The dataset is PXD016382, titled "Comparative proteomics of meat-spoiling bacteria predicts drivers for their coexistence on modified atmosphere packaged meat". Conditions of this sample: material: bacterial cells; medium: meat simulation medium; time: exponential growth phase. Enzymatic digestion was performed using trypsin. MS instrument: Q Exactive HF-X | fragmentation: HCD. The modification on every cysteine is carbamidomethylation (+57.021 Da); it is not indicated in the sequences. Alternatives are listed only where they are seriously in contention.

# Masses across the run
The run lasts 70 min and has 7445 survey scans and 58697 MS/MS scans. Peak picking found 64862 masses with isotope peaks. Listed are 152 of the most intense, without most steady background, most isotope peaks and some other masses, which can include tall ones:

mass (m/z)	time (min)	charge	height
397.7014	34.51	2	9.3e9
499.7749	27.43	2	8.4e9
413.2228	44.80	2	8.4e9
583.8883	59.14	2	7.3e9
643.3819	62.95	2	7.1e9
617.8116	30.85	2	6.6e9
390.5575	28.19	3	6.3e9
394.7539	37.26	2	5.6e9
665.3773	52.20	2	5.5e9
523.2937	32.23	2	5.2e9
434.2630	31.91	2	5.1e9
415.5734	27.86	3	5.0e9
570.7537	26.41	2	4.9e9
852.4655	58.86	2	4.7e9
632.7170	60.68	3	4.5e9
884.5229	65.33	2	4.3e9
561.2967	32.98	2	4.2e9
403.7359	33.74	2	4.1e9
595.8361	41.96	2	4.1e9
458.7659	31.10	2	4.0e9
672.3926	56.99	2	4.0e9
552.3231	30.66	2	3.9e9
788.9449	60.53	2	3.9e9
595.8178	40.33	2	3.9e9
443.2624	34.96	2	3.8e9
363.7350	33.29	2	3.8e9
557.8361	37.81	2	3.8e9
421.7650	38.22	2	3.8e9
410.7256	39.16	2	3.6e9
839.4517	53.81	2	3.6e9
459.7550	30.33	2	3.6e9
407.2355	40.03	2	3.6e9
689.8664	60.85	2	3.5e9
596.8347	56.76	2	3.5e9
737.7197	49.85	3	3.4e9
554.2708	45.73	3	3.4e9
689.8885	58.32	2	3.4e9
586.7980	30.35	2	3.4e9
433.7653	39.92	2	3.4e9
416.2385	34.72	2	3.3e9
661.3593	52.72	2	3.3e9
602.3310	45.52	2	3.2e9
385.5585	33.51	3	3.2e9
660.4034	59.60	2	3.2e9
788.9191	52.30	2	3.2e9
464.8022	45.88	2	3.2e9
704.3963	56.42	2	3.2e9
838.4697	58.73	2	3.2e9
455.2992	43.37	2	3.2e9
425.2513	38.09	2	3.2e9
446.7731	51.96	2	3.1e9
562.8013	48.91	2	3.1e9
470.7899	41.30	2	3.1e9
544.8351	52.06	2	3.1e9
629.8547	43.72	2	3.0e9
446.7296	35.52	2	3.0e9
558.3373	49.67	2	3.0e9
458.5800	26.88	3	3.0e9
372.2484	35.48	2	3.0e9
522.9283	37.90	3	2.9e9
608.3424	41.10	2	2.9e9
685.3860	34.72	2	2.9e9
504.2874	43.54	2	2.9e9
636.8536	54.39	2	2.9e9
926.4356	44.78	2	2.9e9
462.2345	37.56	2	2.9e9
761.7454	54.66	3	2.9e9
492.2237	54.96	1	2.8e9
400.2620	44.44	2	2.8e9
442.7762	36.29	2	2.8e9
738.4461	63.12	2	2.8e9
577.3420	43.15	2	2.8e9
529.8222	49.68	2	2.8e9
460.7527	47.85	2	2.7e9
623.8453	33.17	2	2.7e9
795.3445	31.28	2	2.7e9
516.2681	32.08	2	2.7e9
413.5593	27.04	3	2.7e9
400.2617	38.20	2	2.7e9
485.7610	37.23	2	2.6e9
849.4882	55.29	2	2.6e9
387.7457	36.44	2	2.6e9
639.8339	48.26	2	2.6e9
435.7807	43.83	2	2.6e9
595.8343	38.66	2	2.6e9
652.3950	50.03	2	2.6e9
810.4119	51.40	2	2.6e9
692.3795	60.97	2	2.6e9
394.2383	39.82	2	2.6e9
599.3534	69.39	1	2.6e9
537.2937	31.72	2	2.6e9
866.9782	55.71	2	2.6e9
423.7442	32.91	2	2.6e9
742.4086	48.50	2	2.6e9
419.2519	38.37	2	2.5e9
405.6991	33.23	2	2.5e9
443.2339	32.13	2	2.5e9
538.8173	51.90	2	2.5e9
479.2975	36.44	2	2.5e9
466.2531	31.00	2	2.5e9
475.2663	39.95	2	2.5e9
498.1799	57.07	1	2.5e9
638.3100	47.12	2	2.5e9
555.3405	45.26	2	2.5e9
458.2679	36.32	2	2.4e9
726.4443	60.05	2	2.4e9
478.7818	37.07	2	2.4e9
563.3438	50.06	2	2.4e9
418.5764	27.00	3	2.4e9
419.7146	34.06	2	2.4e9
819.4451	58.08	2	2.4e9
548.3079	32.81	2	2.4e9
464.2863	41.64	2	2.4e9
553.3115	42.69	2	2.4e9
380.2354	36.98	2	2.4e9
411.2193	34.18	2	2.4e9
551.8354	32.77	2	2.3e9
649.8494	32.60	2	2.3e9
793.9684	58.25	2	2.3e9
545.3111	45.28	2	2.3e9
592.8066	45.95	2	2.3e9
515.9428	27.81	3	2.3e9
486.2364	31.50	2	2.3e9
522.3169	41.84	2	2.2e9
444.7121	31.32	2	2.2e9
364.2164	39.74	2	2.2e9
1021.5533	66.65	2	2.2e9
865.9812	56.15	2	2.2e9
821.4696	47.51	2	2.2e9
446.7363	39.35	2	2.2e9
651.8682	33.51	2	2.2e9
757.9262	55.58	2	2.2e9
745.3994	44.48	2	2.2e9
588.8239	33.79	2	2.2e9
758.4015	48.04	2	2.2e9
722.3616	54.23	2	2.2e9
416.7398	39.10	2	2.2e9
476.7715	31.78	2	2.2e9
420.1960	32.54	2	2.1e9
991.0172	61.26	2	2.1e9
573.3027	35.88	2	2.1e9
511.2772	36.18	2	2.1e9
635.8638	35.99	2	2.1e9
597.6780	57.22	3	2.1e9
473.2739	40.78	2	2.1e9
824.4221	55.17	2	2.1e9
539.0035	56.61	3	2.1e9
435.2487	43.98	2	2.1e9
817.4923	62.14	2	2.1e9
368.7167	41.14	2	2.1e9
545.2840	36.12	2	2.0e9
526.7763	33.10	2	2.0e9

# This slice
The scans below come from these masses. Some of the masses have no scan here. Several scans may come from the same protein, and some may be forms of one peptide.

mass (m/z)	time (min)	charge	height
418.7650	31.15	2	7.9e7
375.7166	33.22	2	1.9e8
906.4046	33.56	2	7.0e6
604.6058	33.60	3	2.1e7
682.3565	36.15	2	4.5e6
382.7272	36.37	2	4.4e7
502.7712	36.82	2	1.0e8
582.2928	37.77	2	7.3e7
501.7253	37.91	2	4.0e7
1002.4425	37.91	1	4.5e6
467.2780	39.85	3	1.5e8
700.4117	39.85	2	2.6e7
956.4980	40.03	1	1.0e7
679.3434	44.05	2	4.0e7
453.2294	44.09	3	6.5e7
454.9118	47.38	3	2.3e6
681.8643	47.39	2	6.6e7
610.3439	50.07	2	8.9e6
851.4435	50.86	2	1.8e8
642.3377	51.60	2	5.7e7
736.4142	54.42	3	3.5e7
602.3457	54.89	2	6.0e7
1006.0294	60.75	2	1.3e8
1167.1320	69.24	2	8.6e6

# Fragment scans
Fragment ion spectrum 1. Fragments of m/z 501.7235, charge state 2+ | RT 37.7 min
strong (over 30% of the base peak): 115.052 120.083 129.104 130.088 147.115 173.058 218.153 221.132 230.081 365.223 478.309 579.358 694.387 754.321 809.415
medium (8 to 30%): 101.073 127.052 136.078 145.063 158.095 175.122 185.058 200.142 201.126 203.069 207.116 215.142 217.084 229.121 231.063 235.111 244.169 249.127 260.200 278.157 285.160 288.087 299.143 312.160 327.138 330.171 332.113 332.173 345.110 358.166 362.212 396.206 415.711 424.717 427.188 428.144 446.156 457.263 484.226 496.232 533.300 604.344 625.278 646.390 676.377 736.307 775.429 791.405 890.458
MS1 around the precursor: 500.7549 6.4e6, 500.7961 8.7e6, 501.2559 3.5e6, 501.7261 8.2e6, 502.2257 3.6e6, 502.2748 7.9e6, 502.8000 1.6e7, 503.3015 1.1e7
Marked peaks:
147.115: y1 +K
278.157: y2 +M
496.232: y4 +SM
625.278: y5 +E
754.321: y6 +E
249.127: b2 +TF
129.104: y1-18
130.088: y1-17
736.307: y6-18
221.132: a2
120.083: F immonium
Potential peptides: {"TFEESMMK": "high, 99%"}
Another precursor seems to contribute: IDEIGSEIK/2 at m/z 502.28, with b2 229.121, y2 260.200, b3 358.166, y5 533.300, y6 646.390, y7 775.429, y8 890.458

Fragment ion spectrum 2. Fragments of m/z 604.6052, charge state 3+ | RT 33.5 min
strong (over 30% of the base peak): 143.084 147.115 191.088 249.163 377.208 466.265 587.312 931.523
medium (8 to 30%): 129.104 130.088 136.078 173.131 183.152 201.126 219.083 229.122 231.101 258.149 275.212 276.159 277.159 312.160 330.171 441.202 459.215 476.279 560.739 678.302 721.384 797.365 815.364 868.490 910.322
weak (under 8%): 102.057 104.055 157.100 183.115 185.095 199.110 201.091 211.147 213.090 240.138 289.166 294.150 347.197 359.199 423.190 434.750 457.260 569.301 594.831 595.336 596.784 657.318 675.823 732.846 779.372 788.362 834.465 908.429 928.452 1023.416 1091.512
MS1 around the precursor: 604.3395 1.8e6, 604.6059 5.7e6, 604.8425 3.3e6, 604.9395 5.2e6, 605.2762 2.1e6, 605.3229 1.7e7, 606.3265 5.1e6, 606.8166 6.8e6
Marked peaks:
147.115: y1 +K
276.159: y2 +E
347.197: y3 +A
678.302: y6 +TDD
815.364: y7 +H
928.452: y8 +L
1091.512: y9 +Y
596.784: y10^2 +T
675.823: y12^2 +GT
732.846: y13^2 +N
797.365: y14^2 +E
219.083: b2 +SM
129.104: y1-18
130.088: y1-17
258.149: y2-18
330.171: y3-17
788.362: y14-18^2
191.088: a2
423.190: int GTTY
102.057: E immonium
104.055: M immonium
136.078: Y immonium
Potential peptides: {"SMENGTTYLHTDDAEK": "high, 99%"}

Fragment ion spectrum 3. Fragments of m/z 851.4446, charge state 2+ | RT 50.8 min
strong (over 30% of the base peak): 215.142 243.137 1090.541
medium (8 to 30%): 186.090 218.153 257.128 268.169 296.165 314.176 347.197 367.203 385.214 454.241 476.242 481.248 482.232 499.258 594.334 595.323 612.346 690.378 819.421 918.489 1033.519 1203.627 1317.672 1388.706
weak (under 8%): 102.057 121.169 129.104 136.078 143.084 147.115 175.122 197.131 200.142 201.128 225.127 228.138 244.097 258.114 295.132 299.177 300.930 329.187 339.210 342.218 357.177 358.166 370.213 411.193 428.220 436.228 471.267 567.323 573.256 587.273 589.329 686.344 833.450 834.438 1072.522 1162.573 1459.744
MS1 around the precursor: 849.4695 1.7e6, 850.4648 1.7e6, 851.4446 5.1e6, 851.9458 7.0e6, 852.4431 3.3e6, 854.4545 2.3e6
Marked peaks:
147.115: y1 +K
218.153: y2 +A
347.197: y3 +E
476.242: y4 +E
589.329: y5 +L
690.378: y6 +T
819.421: y7 +E
918.489: y8 +V
1033.519: y9 +D
1090.541: y10 +G
1203.627: y11 +I
1317.672: y12 +N
1388.706: y13 +A
1459.744: y14 +A
243.137: b2 +EL
314.176: b3 +A
385.214: b4 +A
499.258: b5 +N
612.346: b6 +I
129.104: y1-18
200.142: y2-18
201.128: y2-17
329.187: y3-18
1072.522: y10-18
686.344: y13-17^2
225.127: b2-18
296.165: b3-18
367.203: b4-18
481.248: b5-18
482.232: b5-17
594.334: b6-18
595.323: b6-17
102.057: a1
215.142: a2
471.267: a5
143.084: int AA
186.090: int AN
228.138: int NI
257.128: int AAN
299.177: int ANI
370.213: int LAAN
Potential peptides: {"ELAANIGDVETLEEAK": "high, 99%"}

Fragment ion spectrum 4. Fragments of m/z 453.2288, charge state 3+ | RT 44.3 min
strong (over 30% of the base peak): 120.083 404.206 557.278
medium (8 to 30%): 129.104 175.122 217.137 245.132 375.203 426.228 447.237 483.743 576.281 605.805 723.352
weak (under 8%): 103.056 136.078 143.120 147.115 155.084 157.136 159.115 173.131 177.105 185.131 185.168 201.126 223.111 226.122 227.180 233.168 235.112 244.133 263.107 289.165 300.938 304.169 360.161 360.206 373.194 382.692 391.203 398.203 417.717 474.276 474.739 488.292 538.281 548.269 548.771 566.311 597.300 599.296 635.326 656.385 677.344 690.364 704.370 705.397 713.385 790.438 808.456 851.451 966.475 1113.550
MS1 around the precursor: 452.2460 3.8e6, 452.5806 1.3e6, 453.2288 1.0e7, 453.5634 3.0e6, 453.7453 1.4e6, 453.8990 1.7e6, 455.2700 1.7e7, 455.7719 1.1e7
Marked peaks:
175.122: y1 +R
289.165: y2 +N
360.206: y3 +A
447.237: y4 +S
576.281: y5 +E
723.352: y6 +F
851.451: y7 +K
426.228: y7^2
966.475: y8 +D
483.743: y8^2
1113.550: y9 +F
557.278: y9^2
605.805: y10^2 +P
404.206: y10^3
245.132: b2 +FP
635.326: b5 +FDK
417.717: y7-17^2
474.739: y8-18^2
548.269: y9-18^2
217.137: a2
235.112: int FD-28
244.133: int DK
263.107: int FD
360.161: int PFD
391.203: int FDK
120.083: F immonium
548.771: y9-18^2+i
Potential peptides: {"FPFDKFESANR": "high, 99%"}

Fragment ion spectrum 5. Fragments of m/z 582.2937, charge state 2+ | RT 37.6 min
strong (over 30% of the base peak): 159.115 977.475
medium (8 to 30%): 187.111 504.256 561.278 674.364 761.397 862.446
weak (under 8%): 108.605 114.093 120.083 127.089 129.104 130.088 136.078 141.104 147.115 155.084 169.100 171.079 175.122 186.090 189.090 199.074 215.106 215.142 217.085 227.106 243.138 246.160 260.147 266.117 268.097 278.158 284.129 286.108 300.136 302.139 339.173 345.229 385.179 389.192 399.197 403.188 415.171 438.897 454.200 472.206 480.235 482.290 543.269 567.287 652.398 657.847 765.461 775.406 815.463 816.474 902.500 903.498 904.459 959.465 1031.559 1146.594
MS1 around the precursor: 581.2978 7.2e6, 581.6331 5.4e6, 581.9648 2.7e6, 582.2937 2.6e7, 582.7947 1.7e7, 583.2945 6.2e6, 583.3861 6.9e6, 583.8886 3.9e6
Marked peaks:
147.115: y1 +K
278.158: y2 +M
504.256: y4 +PE
561.278: y5 +G
674.364: y6 +L
761.397: y7 +S
862.446: y8 +T
977.475: y9 +D
187.111: b2 +SV
302.139: b3 +D
403.188: b4 +T
129.104: y1-18
130.088: y1-17
260.147: y2-18
389.192: y3-18
543.269: y5-18
959.465: y9-18
480.235: y9-18^2
169.100: b2-18
284.129: b3-18
385.179: b4-18
472.206: b5-18
159.115: a2
127.089: int GP-28
155.084: int GP
171.079: int TS-18
189.090: int TS
199.074: int DT-18
215.106: int VD
217.085: int DT
227.106: int PE
415.171: int GPEM
Potential peptides: {"SVDTSLGPEMK": "high, 99%"}

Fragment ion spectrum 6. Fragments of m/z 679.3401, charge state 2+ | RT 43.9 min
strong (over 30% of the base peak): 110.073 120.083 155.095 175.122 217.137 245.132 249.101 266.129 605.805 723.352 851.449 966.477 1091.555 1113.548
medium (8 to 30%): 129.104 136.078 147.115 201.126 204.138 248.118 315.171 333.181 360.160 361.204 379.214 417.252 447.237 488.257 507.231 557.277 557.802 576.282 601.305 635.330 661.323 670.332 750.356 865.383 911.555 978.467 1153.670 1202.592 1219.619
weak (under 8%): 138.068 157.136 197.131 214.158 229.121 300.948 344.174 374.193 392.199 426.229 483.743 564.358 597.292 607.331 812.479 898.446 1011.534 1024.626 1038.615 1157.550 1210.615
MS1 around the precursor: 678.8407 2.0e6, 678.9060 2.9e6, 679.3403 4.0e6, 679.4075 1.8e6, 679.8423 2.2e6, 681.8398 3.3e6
The same neutral mass as scan 4, at another charge and at about the same time. Shared peaks include scan 4's y6, y7, y7^2, y8, y8^2, y9, y9^2 and y10^2.
Marked peaks:
175.122: y1 +R
447.237: y4 +SAN
576.282: y5 +E
723.352: y6 +F
851.449: y7 +K
426.229: y7^2
966.477: y8 +D
483.743: y8^2
1113.548: y9 +F
557.277: y9^2
605.805: y10^2 +P
245.132: b2 +FP
392.199: b3 +F
507.231: b4 +D
635.330: b5 +K
597.292: y10-17^2
374.193: b3-18
217.137: a2
607.331: a5
670.332: precursor-18^2
360.160: int PFD
488.257: int PFDK
120.083: F immonium
Potential peptides: {"FPFDKFESANR": "high, 99%"}

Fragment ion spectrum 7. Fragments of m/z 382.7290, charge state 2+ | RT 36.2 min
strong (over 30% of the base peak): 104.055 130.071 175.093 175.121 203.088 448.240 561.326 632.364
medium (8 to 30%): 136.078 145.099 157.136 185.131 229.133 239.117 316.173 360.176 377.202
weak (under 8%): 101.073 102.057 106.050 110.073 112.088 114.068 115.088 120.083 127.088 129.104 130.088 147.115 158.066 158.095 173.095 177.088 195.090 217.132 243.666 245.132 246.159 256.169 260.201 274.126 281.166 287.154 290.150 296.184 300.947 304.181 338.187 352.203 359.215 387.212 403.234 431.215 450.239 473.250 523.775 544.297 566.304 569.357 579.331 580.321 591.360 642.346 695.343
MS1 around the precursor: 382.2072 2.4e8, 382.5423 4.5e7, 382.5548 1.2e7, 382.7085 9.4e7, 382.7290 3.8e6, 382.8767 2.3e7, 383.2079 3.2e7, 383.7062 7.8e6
Marked peaks: no assignments
Potential peptides: no reliable match

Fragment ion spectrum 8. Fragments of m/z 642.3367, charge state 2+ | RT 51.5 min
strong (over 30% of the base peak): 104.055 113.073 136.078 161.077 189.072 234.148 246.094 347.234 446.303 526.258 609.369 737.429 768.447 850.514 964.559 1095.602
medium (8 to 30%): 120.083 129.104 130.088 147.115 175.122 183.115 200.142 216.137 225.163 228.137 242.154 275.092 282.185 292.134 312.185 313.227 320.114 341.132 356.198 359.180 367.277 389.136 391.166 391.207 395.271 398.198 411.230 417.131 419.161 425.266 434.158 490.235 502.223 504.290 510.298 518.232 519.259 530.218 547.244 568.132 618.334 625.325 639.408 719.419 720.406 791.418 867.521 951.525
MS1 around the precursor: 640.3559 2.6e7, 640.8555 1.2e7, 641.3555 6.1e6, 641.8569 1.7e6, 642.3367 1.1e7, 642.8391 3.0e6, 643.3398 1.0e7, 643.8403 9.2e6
Marked peaks:
147.115: y1 +K
234.148: y2 +S
347.234: y3 +I
446.303: y4 +V
609.369: y5 +Y
737.429: y6 +Q
850.514: y7 +I
964.559: y8 +N
1095.602: y9 +M
189.072: b2 +GM
320.114: b3 +M
434.158: b4 +N
547.244: b5 +I
129.104: y1-18
130.088: y1-17
216.137: y2-18
719.419: y6-18
720.406: y6-17
417.131: b4-17
530.218: b5-17
161.077: a2
200.142: int NI-28
228.137: int NI
242.154: int IQ
246.094: int MN
292.134: int QY
356.198: int NIQ
359.180: int MNI
504.290: int IQYV
104.055: M immonium
136.078: Y immonium
Potential peptides: {"GMMNIQYVISK": "high, 99%"}

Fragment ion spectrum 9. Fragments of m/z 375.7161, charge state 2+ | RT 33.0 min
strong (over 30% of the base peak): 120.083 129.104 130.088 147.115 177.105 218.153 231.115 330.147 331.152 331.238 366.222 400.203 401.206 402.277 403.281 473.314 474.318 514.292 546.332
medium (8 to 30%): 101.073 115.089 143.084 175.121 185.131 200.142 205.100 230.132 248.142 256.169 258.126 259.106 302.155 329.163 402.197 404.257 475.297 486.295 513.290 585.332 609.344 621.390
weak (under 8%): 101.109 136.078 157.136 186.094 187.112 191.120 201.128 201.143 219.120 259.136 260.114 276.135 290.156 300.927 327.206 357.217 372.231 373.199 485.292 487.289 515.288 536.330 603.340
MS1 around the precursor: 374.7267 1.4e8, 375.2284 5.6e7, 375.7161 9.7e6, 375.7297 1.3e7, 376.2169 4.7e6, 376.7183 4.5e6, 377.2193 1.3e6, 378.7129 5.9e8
Marked peaks:
147.115: y1 +K
404.257: y4 +SGL
475.297: y5 +A
546.332: y6 +A
205.100: b2 +GF
276.135: b3 +A
129.104: y1-18
130.088: y1-17
258.126: b3-18
329.163: b4-18
177.105: a2
248.142: a3
290.156: int FAA
101.109: K immonium
120.083: F immonium
Potential peptides: {"GFAASGLK": "low, 50%", "another sequence or form": "low, 50%"}

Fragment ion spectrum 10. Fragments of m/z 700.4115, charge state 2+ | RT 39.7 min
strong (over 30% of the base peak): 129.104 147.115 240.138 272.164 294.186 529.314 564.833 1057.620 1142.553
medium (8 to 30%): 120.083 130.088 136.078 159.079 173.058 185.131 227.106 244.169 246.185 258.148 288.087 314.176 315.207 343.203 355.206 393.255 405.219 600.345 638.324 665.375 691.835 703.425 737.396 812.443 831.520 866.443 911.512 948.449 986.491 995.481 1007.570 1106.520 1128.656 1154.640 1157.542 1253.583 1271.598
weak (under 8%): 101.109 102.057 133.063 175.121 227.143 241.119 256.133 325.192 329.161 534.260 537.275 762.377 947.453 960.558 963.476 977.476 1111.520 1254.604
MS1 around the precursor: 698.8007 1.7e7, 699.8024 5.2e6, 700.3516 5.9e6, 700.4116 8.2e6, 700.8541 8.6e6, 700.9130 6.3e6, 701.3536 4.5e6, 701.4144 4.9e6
Marked peaks:
147.115: y1 +K
246.185: y2 +V
393.255: y3 +F
703.425: y6 +PNV
831.520: y7 +K
960.558: y8 +E
1057.620: y9 +P
529.314: y9^2
1128.656: y10 +A
564.833: y10^2
159.079: b2 +TG
272.164: b3 +L
343.203: b4 +A
1007.570: b10
1154.640: b11 +F
129.104: y1-18
130.088: y1-17
325.192: b4-18
244.169: a3
315.207: a4
185.131: int LA
227.106: int PE
355.206: int PEK
665.375: int PEKPNV
101.109: K immonium
102.057: E immonium
120.083: F immonium
Potential peptides: {"TGLAPEKPNVFVK": "high, 99%"}
Another precursor seems to contribute: KEFEEVTNEFK/2 at m/z 700.35, with b2 258.148, y2 294.186, b3 405.219, b4 534.260, y4 537.275, y5 638.324, y6 737.396, b6 762.377, y7 866.443, b8 977.476, y8 995.481, b9 1106.520, y9 1142.553, b10 1253.583, y10 1271.598

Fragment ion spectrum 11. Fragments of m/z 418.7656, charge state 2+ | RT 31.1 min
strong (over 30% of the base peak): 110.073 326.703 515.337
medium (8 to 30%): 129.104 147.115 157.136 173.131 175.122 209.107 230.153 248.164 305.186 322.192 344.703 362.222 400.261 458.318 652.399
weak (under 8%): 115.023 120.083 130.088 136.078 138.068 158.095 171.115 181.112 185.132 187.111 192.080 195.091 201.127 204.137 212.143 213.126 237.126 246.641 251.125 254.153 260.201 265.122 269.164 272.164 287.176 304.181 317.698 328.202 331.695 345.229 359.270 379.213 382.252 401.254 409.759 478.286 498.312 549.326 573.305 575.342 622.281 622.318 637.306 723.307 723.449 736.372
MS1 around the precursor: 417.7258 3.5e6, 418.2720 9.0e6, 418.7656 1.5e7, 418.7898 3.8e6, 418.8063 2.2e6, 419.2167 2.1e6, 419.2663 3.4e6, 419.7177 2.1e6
Marked peaks:
175.122: y1 +R
345.229: y3 +GI
458.318: y4 +L
515.337: y5 +G
652.399: y6 +H
326.703: y6^2
362.222: y7^2 +A
185.132: b2 +LA
322.192: b3 +H
379.213: b4 +G
549.326: b6 +LG
158.095: y1-17
328.202: y3-17
498.312: y5-17
304.181: b3-18
157.136: a2
409.759: precursor-18^2
171.115: int GL
181.112: int AH-28
195.091: int HG
209.107: int AH
110.073: H immonium
Potential peptides: {"LAHGLGIR": "high, 99%"}

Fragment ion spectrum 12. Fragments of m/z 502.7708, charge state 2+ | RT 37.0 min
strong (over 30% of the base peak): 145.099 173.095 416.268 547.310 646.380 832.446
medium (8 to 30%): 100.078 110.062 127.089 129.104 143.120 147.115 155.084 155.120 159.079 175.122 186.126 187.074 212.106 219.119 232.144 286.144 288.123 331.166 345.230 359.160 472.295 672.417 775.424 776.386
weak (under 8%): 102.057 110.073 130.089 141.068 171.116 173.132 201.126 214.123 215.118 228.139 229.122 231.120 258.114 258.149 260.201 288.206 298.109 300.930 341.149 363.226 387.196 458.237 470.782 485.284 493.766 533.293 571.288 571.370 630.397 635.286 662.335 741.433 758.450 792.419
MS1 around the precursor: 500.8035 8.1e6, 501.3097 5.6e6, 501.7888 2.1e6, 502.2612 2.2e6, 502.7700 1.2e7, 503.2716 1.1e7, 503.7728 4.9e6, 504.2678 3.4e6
Marked peaks:
175.122: y1 +R
232.144: y2 +G
345.230: y3 +I
416.268: y4 +A
547.310: y5 +M
646.380: y6 +V
775.424: y7 +E
832.446: y8 +G
173.095: b2 +AT
359.160: b4 +GE
215.118: y2-17
155.084: b2-18
212.106: b3-18
341.149: b4-18
145.099: a2
331.166: a4
493.766: precursor-18^2
141.068: int TG-18
143.120: int IG-28
159.079: int TG
171.116: int IG
187.074: int GE
201.126: int EV-28
229.122: int EV
231.120: int VM
286.144: int GEV
288.123: int TGE
387.196: int TGEV
102.057: E immonium
Potential peptides: {"ATGEVMAIGR": "high, 99%"}
Another precursor seems to contribute: GGINENMIR/2 at m/z 502.26, with b3 228.139, y2 288.206, y4 533.293, y5 662.335, y6 776.386

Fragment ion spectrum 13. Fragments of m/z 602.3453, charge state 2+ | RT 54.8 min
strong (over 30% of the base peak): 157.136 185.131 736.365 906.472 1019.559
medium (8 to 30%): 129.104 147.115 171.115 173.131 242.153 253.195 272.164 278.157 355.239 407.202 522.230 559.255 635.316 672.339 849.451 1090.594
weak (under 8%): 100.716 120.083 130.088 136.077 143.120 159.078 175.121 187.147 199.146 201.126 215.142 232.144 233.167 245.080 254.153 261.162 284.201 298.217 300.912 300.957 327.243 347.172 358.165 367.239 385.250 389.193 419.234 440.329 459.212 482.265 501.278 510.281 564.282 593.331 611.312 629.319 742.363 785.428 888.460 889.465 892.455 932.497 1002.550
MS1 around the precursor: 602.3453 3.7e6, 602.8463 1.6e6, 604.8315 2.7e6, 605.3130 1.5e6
Marked peaks:
147.115: y1 +K
278.157: y2 +M
407.202: y3 +E
522.230: y4 +D
635.316: y5 +L
736.365: y6 +T
849.451: y7 +L
906.472: y8 +G
1019.559: y9 +I
510.281: y9^2
1090.594: y10 +A
185.131: b2 +IA
298.217: b3 +I
355.239: b4 +G
129.104: y1-18
130.088: y1-17
389.193: y3-18
888.460: y8-18
501.278: y9-18^2
157.136: a2
327.243: a4
143.120: int IG-28
171.115: int IG
187.147: int LT-28
215.142: int LT
242.153: int AIG
245.080: int DE
254.153: int GLT-18
272.164: int GLT
284.201: int IGL
358.165: int LDE
385.250: int IGLT
459.212: int TLDE
Potential peptides: {"IAIGLTLDEMK": "high, 99%"}

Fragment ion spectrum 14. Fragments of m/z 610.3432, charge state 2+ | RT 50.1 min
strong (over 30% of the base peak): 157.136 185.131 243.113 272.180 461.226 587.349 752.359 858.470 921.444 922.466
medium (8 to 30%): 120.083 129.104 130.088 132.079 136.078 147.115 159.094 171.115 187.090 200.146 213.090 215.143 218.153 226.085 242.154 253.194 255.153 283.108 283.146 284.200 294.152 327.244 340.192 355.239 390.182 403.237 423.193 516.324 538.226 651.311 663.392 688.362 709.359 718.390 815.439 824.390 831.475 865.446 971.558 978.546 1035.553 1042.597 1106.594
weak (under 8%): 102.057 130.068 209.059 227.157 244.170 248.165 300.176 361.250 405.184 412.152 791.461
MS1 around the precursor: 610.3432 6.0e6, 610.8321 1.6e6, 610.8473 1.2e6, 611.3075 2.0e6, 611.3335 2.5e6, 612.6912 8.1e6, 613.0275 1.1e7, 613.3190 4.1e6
Compared with scan 13, the neutral mass is about 16.00 Da heavier. The peaks in common include that scan's b2, b4 and y1. Moved by the same mass: scan 13's y2 to 294.152, y3 to 423.193, y4 to 538.226, y5 to 651.311, y6 to 752.359.
Marked peaks:
147.115: y1 +K
294.152: y2 +M[+15.9949]
423.193: y3 +E
538.226: y4 +D
651.311: y5 +L
752.359: y6 +T
865.446: y7 +L
922.466: y8 +G
1035.553: y9 +I
1106.594: y10 +A
185.131: b2 +IA
355.239: b4 +IG
129.104: y1-18
130.088: y1-17
405.184: y3-18
688.362: y6-64
858.470: y8-64
971.558: y9-64
1042.597: y10-64
157.136: a2
327.244: a4
242.154: int AIG
284.200: int IGL
102.057: E immonium
Potential peptides: {"IAIGLTLDEM[+15.9949]K": "high, 99%"}

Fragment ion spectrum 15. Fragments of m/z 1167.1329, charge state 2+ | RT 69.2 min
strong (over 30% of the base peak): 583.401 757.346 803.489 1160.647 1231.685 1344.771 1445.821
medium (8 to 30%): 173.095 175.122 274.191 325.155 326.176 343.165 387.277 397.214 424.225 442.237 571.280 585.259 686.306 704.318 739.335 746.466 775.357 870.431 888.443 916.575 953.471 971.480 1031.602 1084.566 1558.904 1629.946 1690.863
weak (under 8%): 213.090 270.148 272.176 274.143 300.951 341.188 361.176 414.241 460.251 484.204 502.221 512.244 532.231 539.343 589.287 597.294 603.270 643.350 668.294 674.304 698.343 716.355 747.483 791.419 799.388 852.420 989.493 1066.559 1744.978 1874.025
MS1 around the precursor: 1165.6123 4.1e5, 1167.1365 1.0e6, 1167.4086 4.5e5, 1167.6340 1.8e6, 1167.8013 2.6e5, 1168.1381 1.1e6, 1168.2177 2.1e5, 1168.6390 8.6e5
Marked peaks:
175.122: y1 +R
274.191: y2 +V
387.277: y3 +L
583.401: y5 +PV
746.466: y6 +Y
803.489: y7 +G
916.575: y8 +I
1031.602: y9 +D
1160.647: y10 +E
1231.685: y11 +A
1344.771: y12 +I
1445.821: y13 +T
1558.904: y14 +I
1629.946: y15 +A
1744.978: y16 +D
1874.025: y17 +E
173.095: b2 +TA
274.143: b3 +T
361.176: b4 +S
460.251: b5 +V
589.287: b6 +E
704.318: b7 +D
775.357: b8 +A
888.443: b9 +I
989.493: b10 +T
343.165: b4-18
442.237: b5-18
571.280: b6-18
686.306: b7-18
757.346: b8-18
870.431: b9-18
971.480: b10-18
1084.566: b11-18
Potential peptides: {"TATSVEDAITIAEDIGYPVLVR": "high, 99%"}

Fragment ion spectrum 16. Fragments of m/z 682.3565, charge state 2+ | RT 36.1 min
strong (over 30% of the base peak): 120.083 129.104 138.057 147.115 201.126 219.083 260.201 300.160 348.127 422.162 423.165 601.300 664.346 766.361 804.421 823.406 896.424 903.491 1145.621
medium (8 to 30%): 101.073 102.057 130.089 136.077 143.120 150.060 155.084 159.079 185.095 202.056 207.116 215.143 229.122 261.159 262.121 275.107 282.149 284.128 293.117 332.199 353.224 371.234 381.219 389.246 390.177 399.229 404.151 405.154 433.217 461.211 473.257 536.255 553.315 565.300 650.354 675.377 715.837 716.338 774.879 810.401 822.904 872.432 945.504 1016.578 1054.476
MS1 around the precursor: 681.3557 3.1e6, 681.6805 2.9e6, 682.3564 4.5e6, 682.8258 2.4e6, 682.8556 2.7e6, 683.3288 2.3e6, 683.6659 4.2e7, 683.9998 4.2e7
Marked peaks:
147.115: y1 +K
260.201: y2 +L
389.246: y3 +E
675.377: y6 +SQA
804.421: y7 +E
903.491: y8 +V
1016.578: y9 +I
1145.621: y10 +E
219.083: b2 +AM[+15.9949]
348.127: b3 +E
461.211: b4 +I
129.104: y1-18
130.089: y1-17
371.234: y3-18
155.084: b2-64
284.128: b3-64
433.217: a4
650.354: precursor-64^2
390.177: int M[+15.9949]EI
101.073: Q immonium
102.057: E immonium
Potential peptides: {"AM[+15.9949]EIVESQAELK": "fairly high, 90%"}

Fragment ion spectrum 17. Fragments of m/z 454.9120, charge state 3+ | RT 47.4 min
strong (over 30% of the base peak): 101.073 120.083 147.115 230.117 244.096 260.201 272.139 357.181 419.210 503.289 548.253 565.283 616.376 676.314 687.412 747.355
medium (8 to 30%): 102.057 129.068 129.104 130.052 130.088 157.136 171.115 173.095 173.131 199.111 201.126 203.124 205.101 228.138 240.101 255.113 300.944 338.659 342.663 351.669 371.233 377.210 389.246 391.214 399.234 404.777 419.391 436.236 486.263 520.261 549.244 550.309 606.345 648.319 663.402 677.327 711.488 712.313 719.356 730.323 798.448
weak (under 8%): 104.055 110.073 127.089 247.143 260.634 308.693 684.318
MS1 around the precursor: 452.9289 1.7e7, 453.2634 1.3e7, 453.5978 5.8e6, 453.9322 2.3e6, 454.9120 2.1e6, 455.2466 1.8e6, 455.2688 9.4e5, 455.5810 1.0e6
Marked peaks:
147.115: y1 +K
260.201: y2 +L
389.246: y3 +E
503.289: y4 +N
616.376: y5 +L
308.693: y5^2
687.412: y6 +A
272.139: b2 +DR
419.210: b3 +F
548.253: b4 +E
676.314: b5 +Q
338.659: b5^2
747.355: b6 +A
129.104: y1-18
130.088: y1-17
371.233: y3-18
486.263: y4-17
798.448: y7-17
399.234: y7-18^2
255.113: b2-17
730.323: b6-17
391.214: a3
520.261: a4
648.319: a5
719.356: a6
228.138: int LN
244.096: int NE
357.181: int LNE
101.073: Q immonium
102.057: E immonium
120.083: F immonium
Potential peptides: {"DRFEQALNELK": "high, 99%"}

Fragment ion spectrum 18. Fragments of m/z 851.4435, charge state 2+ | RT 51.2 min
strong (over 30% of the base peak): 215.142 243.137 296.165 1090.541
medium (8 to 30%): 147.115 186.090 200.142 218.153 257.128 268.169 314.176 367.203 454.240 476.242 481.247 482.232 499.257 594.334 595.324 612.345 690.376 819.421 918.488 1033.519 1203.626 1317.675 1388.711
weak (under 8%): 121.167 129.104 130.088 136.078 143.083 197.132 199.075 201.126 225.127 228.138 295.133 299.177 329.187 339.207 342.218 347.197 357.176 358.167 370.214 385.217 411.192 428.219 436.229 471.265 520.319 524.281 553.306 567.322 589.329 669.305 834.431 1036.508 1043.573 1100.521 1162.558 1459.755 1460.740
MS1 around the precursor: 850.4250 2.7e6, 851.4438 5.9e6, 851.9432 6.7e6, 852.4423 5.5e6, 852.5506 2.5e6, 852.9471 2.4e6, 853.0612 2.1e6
The same precursor as scan 3 and at about the same time. Shared peaks include scan 3's y7, y8, y9, y10, y11, y12, y13 and y14.
Marked peaks:
147.115: y1 +K
218.153: y2 +A
347.197: y3 +E
476.242: y4 +E
589.329: y5 +L
690.376: y6 +T
819.421: y7 +E
918.488: y8 +V
1033.519: y9 +D
1090.541: y10 +G
1203.626: y11 +I
1317.675: y12 +N
1388.711: y13 +A
1459.755: y14 +A
243.137: b2 +EL
314.176: b3 +A
385.217: b4 +A
499.257: b5 +N
612.345: b6 +I
129.104: y1-18
130.088: y1-17
200.142: y2-18
201.126: y2-17
329.187: y3-18
225.127: b2-18
296.165: b3-18
367.203: b4-18
481.247: b5-18
482.232: b5-17
594.334: b6-18
215.142: a2
471.265: a5
143.083: int AA
186.090: int AN
228.138: int NI
257.128: int AAN
299.177: int ANI
370.214: int LAAN
Potential peptides: {"ELAANIGDVETLEEAK": "high, 99%"}

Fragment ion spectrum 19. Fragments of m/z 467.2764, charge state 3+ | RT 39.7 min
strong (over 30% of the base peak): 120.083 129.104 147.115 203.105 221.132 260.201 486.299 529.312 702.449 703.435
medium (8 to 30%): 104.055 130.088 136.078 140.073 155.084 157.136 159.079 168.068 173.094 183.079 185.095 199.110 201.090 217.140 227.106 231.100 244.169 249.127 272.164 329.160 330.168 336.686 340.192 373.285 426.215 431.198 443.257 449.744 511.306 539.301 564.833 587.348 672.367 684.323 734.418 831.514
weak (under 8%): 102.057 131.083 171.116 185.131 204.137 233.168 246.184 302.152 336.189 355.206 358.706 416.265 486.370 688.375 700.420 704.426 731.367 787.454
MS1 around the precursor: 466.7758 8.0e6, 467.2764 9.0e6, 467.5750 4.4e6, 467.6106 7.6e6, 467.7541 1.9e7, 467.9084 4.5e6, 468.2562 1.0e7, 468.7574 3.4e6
Same neutral mass as scan 10, in a different charge state and at about the same time. The peaks in common include scan 10's b2, b3, y1, y2, y7, y9^2 and y10^2.
Marked peaks:
147.115: y1 +K
246.184: y2 +V
831.514: y7
416.265: y7^2
529.312: y9^2 +PE
564.833: y10^2 +A
159.079: b2 +TG
272.164: b3 +L
129.104: y1-18
130.088: y1-17
340.192: b7-18^2
131.083: a2
244.169: a3
102.057: E immonium
120.083: F immonium
Potential peptides: {"TGLAPEKPNVFVK": "high, 99%"}
Another precursor seems to contribute: RGDPLMDGSIDPK/3 at m/z 467.57, with b3 329.160, b4 426.215, b5 539.301, y7 731.367

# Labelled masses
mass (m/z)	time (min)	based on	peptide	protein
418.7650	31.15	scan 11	LAHGLGIR	carB
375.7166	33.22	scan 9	GFAASGLK (uncertain)	carB, if the peptide is right
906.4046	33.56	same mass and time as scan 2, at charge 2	SMENGTTYLHTDDAEK	carB
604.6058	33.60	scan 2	SMENGTTYLHTDDAEK	carB
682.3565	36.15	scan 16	AM[+15.9949]EIVESQAELK	carB
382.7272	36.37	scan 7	unlabelled	-
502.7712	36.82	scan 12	ATGEVMAIGR	carB
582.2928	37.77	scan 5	SVDTSLGPEMK	carB
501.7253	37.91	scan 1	TFEESMMK	carB
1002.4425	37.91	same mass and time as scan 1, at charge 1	TFEESMMK	carB
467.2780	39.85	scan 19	TGLAPEKPNVFVK	carB
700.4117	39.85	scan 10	TGLAPEKPNVFVK	carB
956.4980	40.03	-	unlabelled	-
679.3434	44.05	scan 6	FPFDKFESANR	carB
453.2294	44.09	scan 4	FPFDKFESANR	carB
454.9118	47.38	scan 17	DRFEQALNELK	carB
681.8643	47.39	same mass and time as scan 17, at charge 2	DRFEQALNELK	carB
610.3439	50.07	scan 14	IAIGLTLDEM[+15.9949]K	carB
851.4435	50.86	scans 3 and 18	ELAANIGDVETLEEAK	carB
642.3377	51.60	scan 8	GMMNIQYVISK	carB
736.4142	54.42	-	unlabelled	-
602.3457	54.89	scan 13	IAIGLTLDEMK	carB
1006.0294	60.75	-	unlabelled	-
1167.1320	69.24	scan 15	TATSVEDAITIAEDIGYPVLVR	carB

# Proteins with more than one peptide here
- Scans 1, 2, 3, 4, 5, 6, 8, 10, 11, 12, 13, 14, 15, 16, 17, 18 and 19: 13 peptides of Carbamoyl phosphate synthase large chain (carB, A0A1D2LXX8). These scans cover residues 325-335, 360-370, 378-395, 399-414, 471-486, 668-678, 686-707, 716-727, 807-825, 872-884 and 895-905 of its 1058 residues. Scan 9 may belong here too.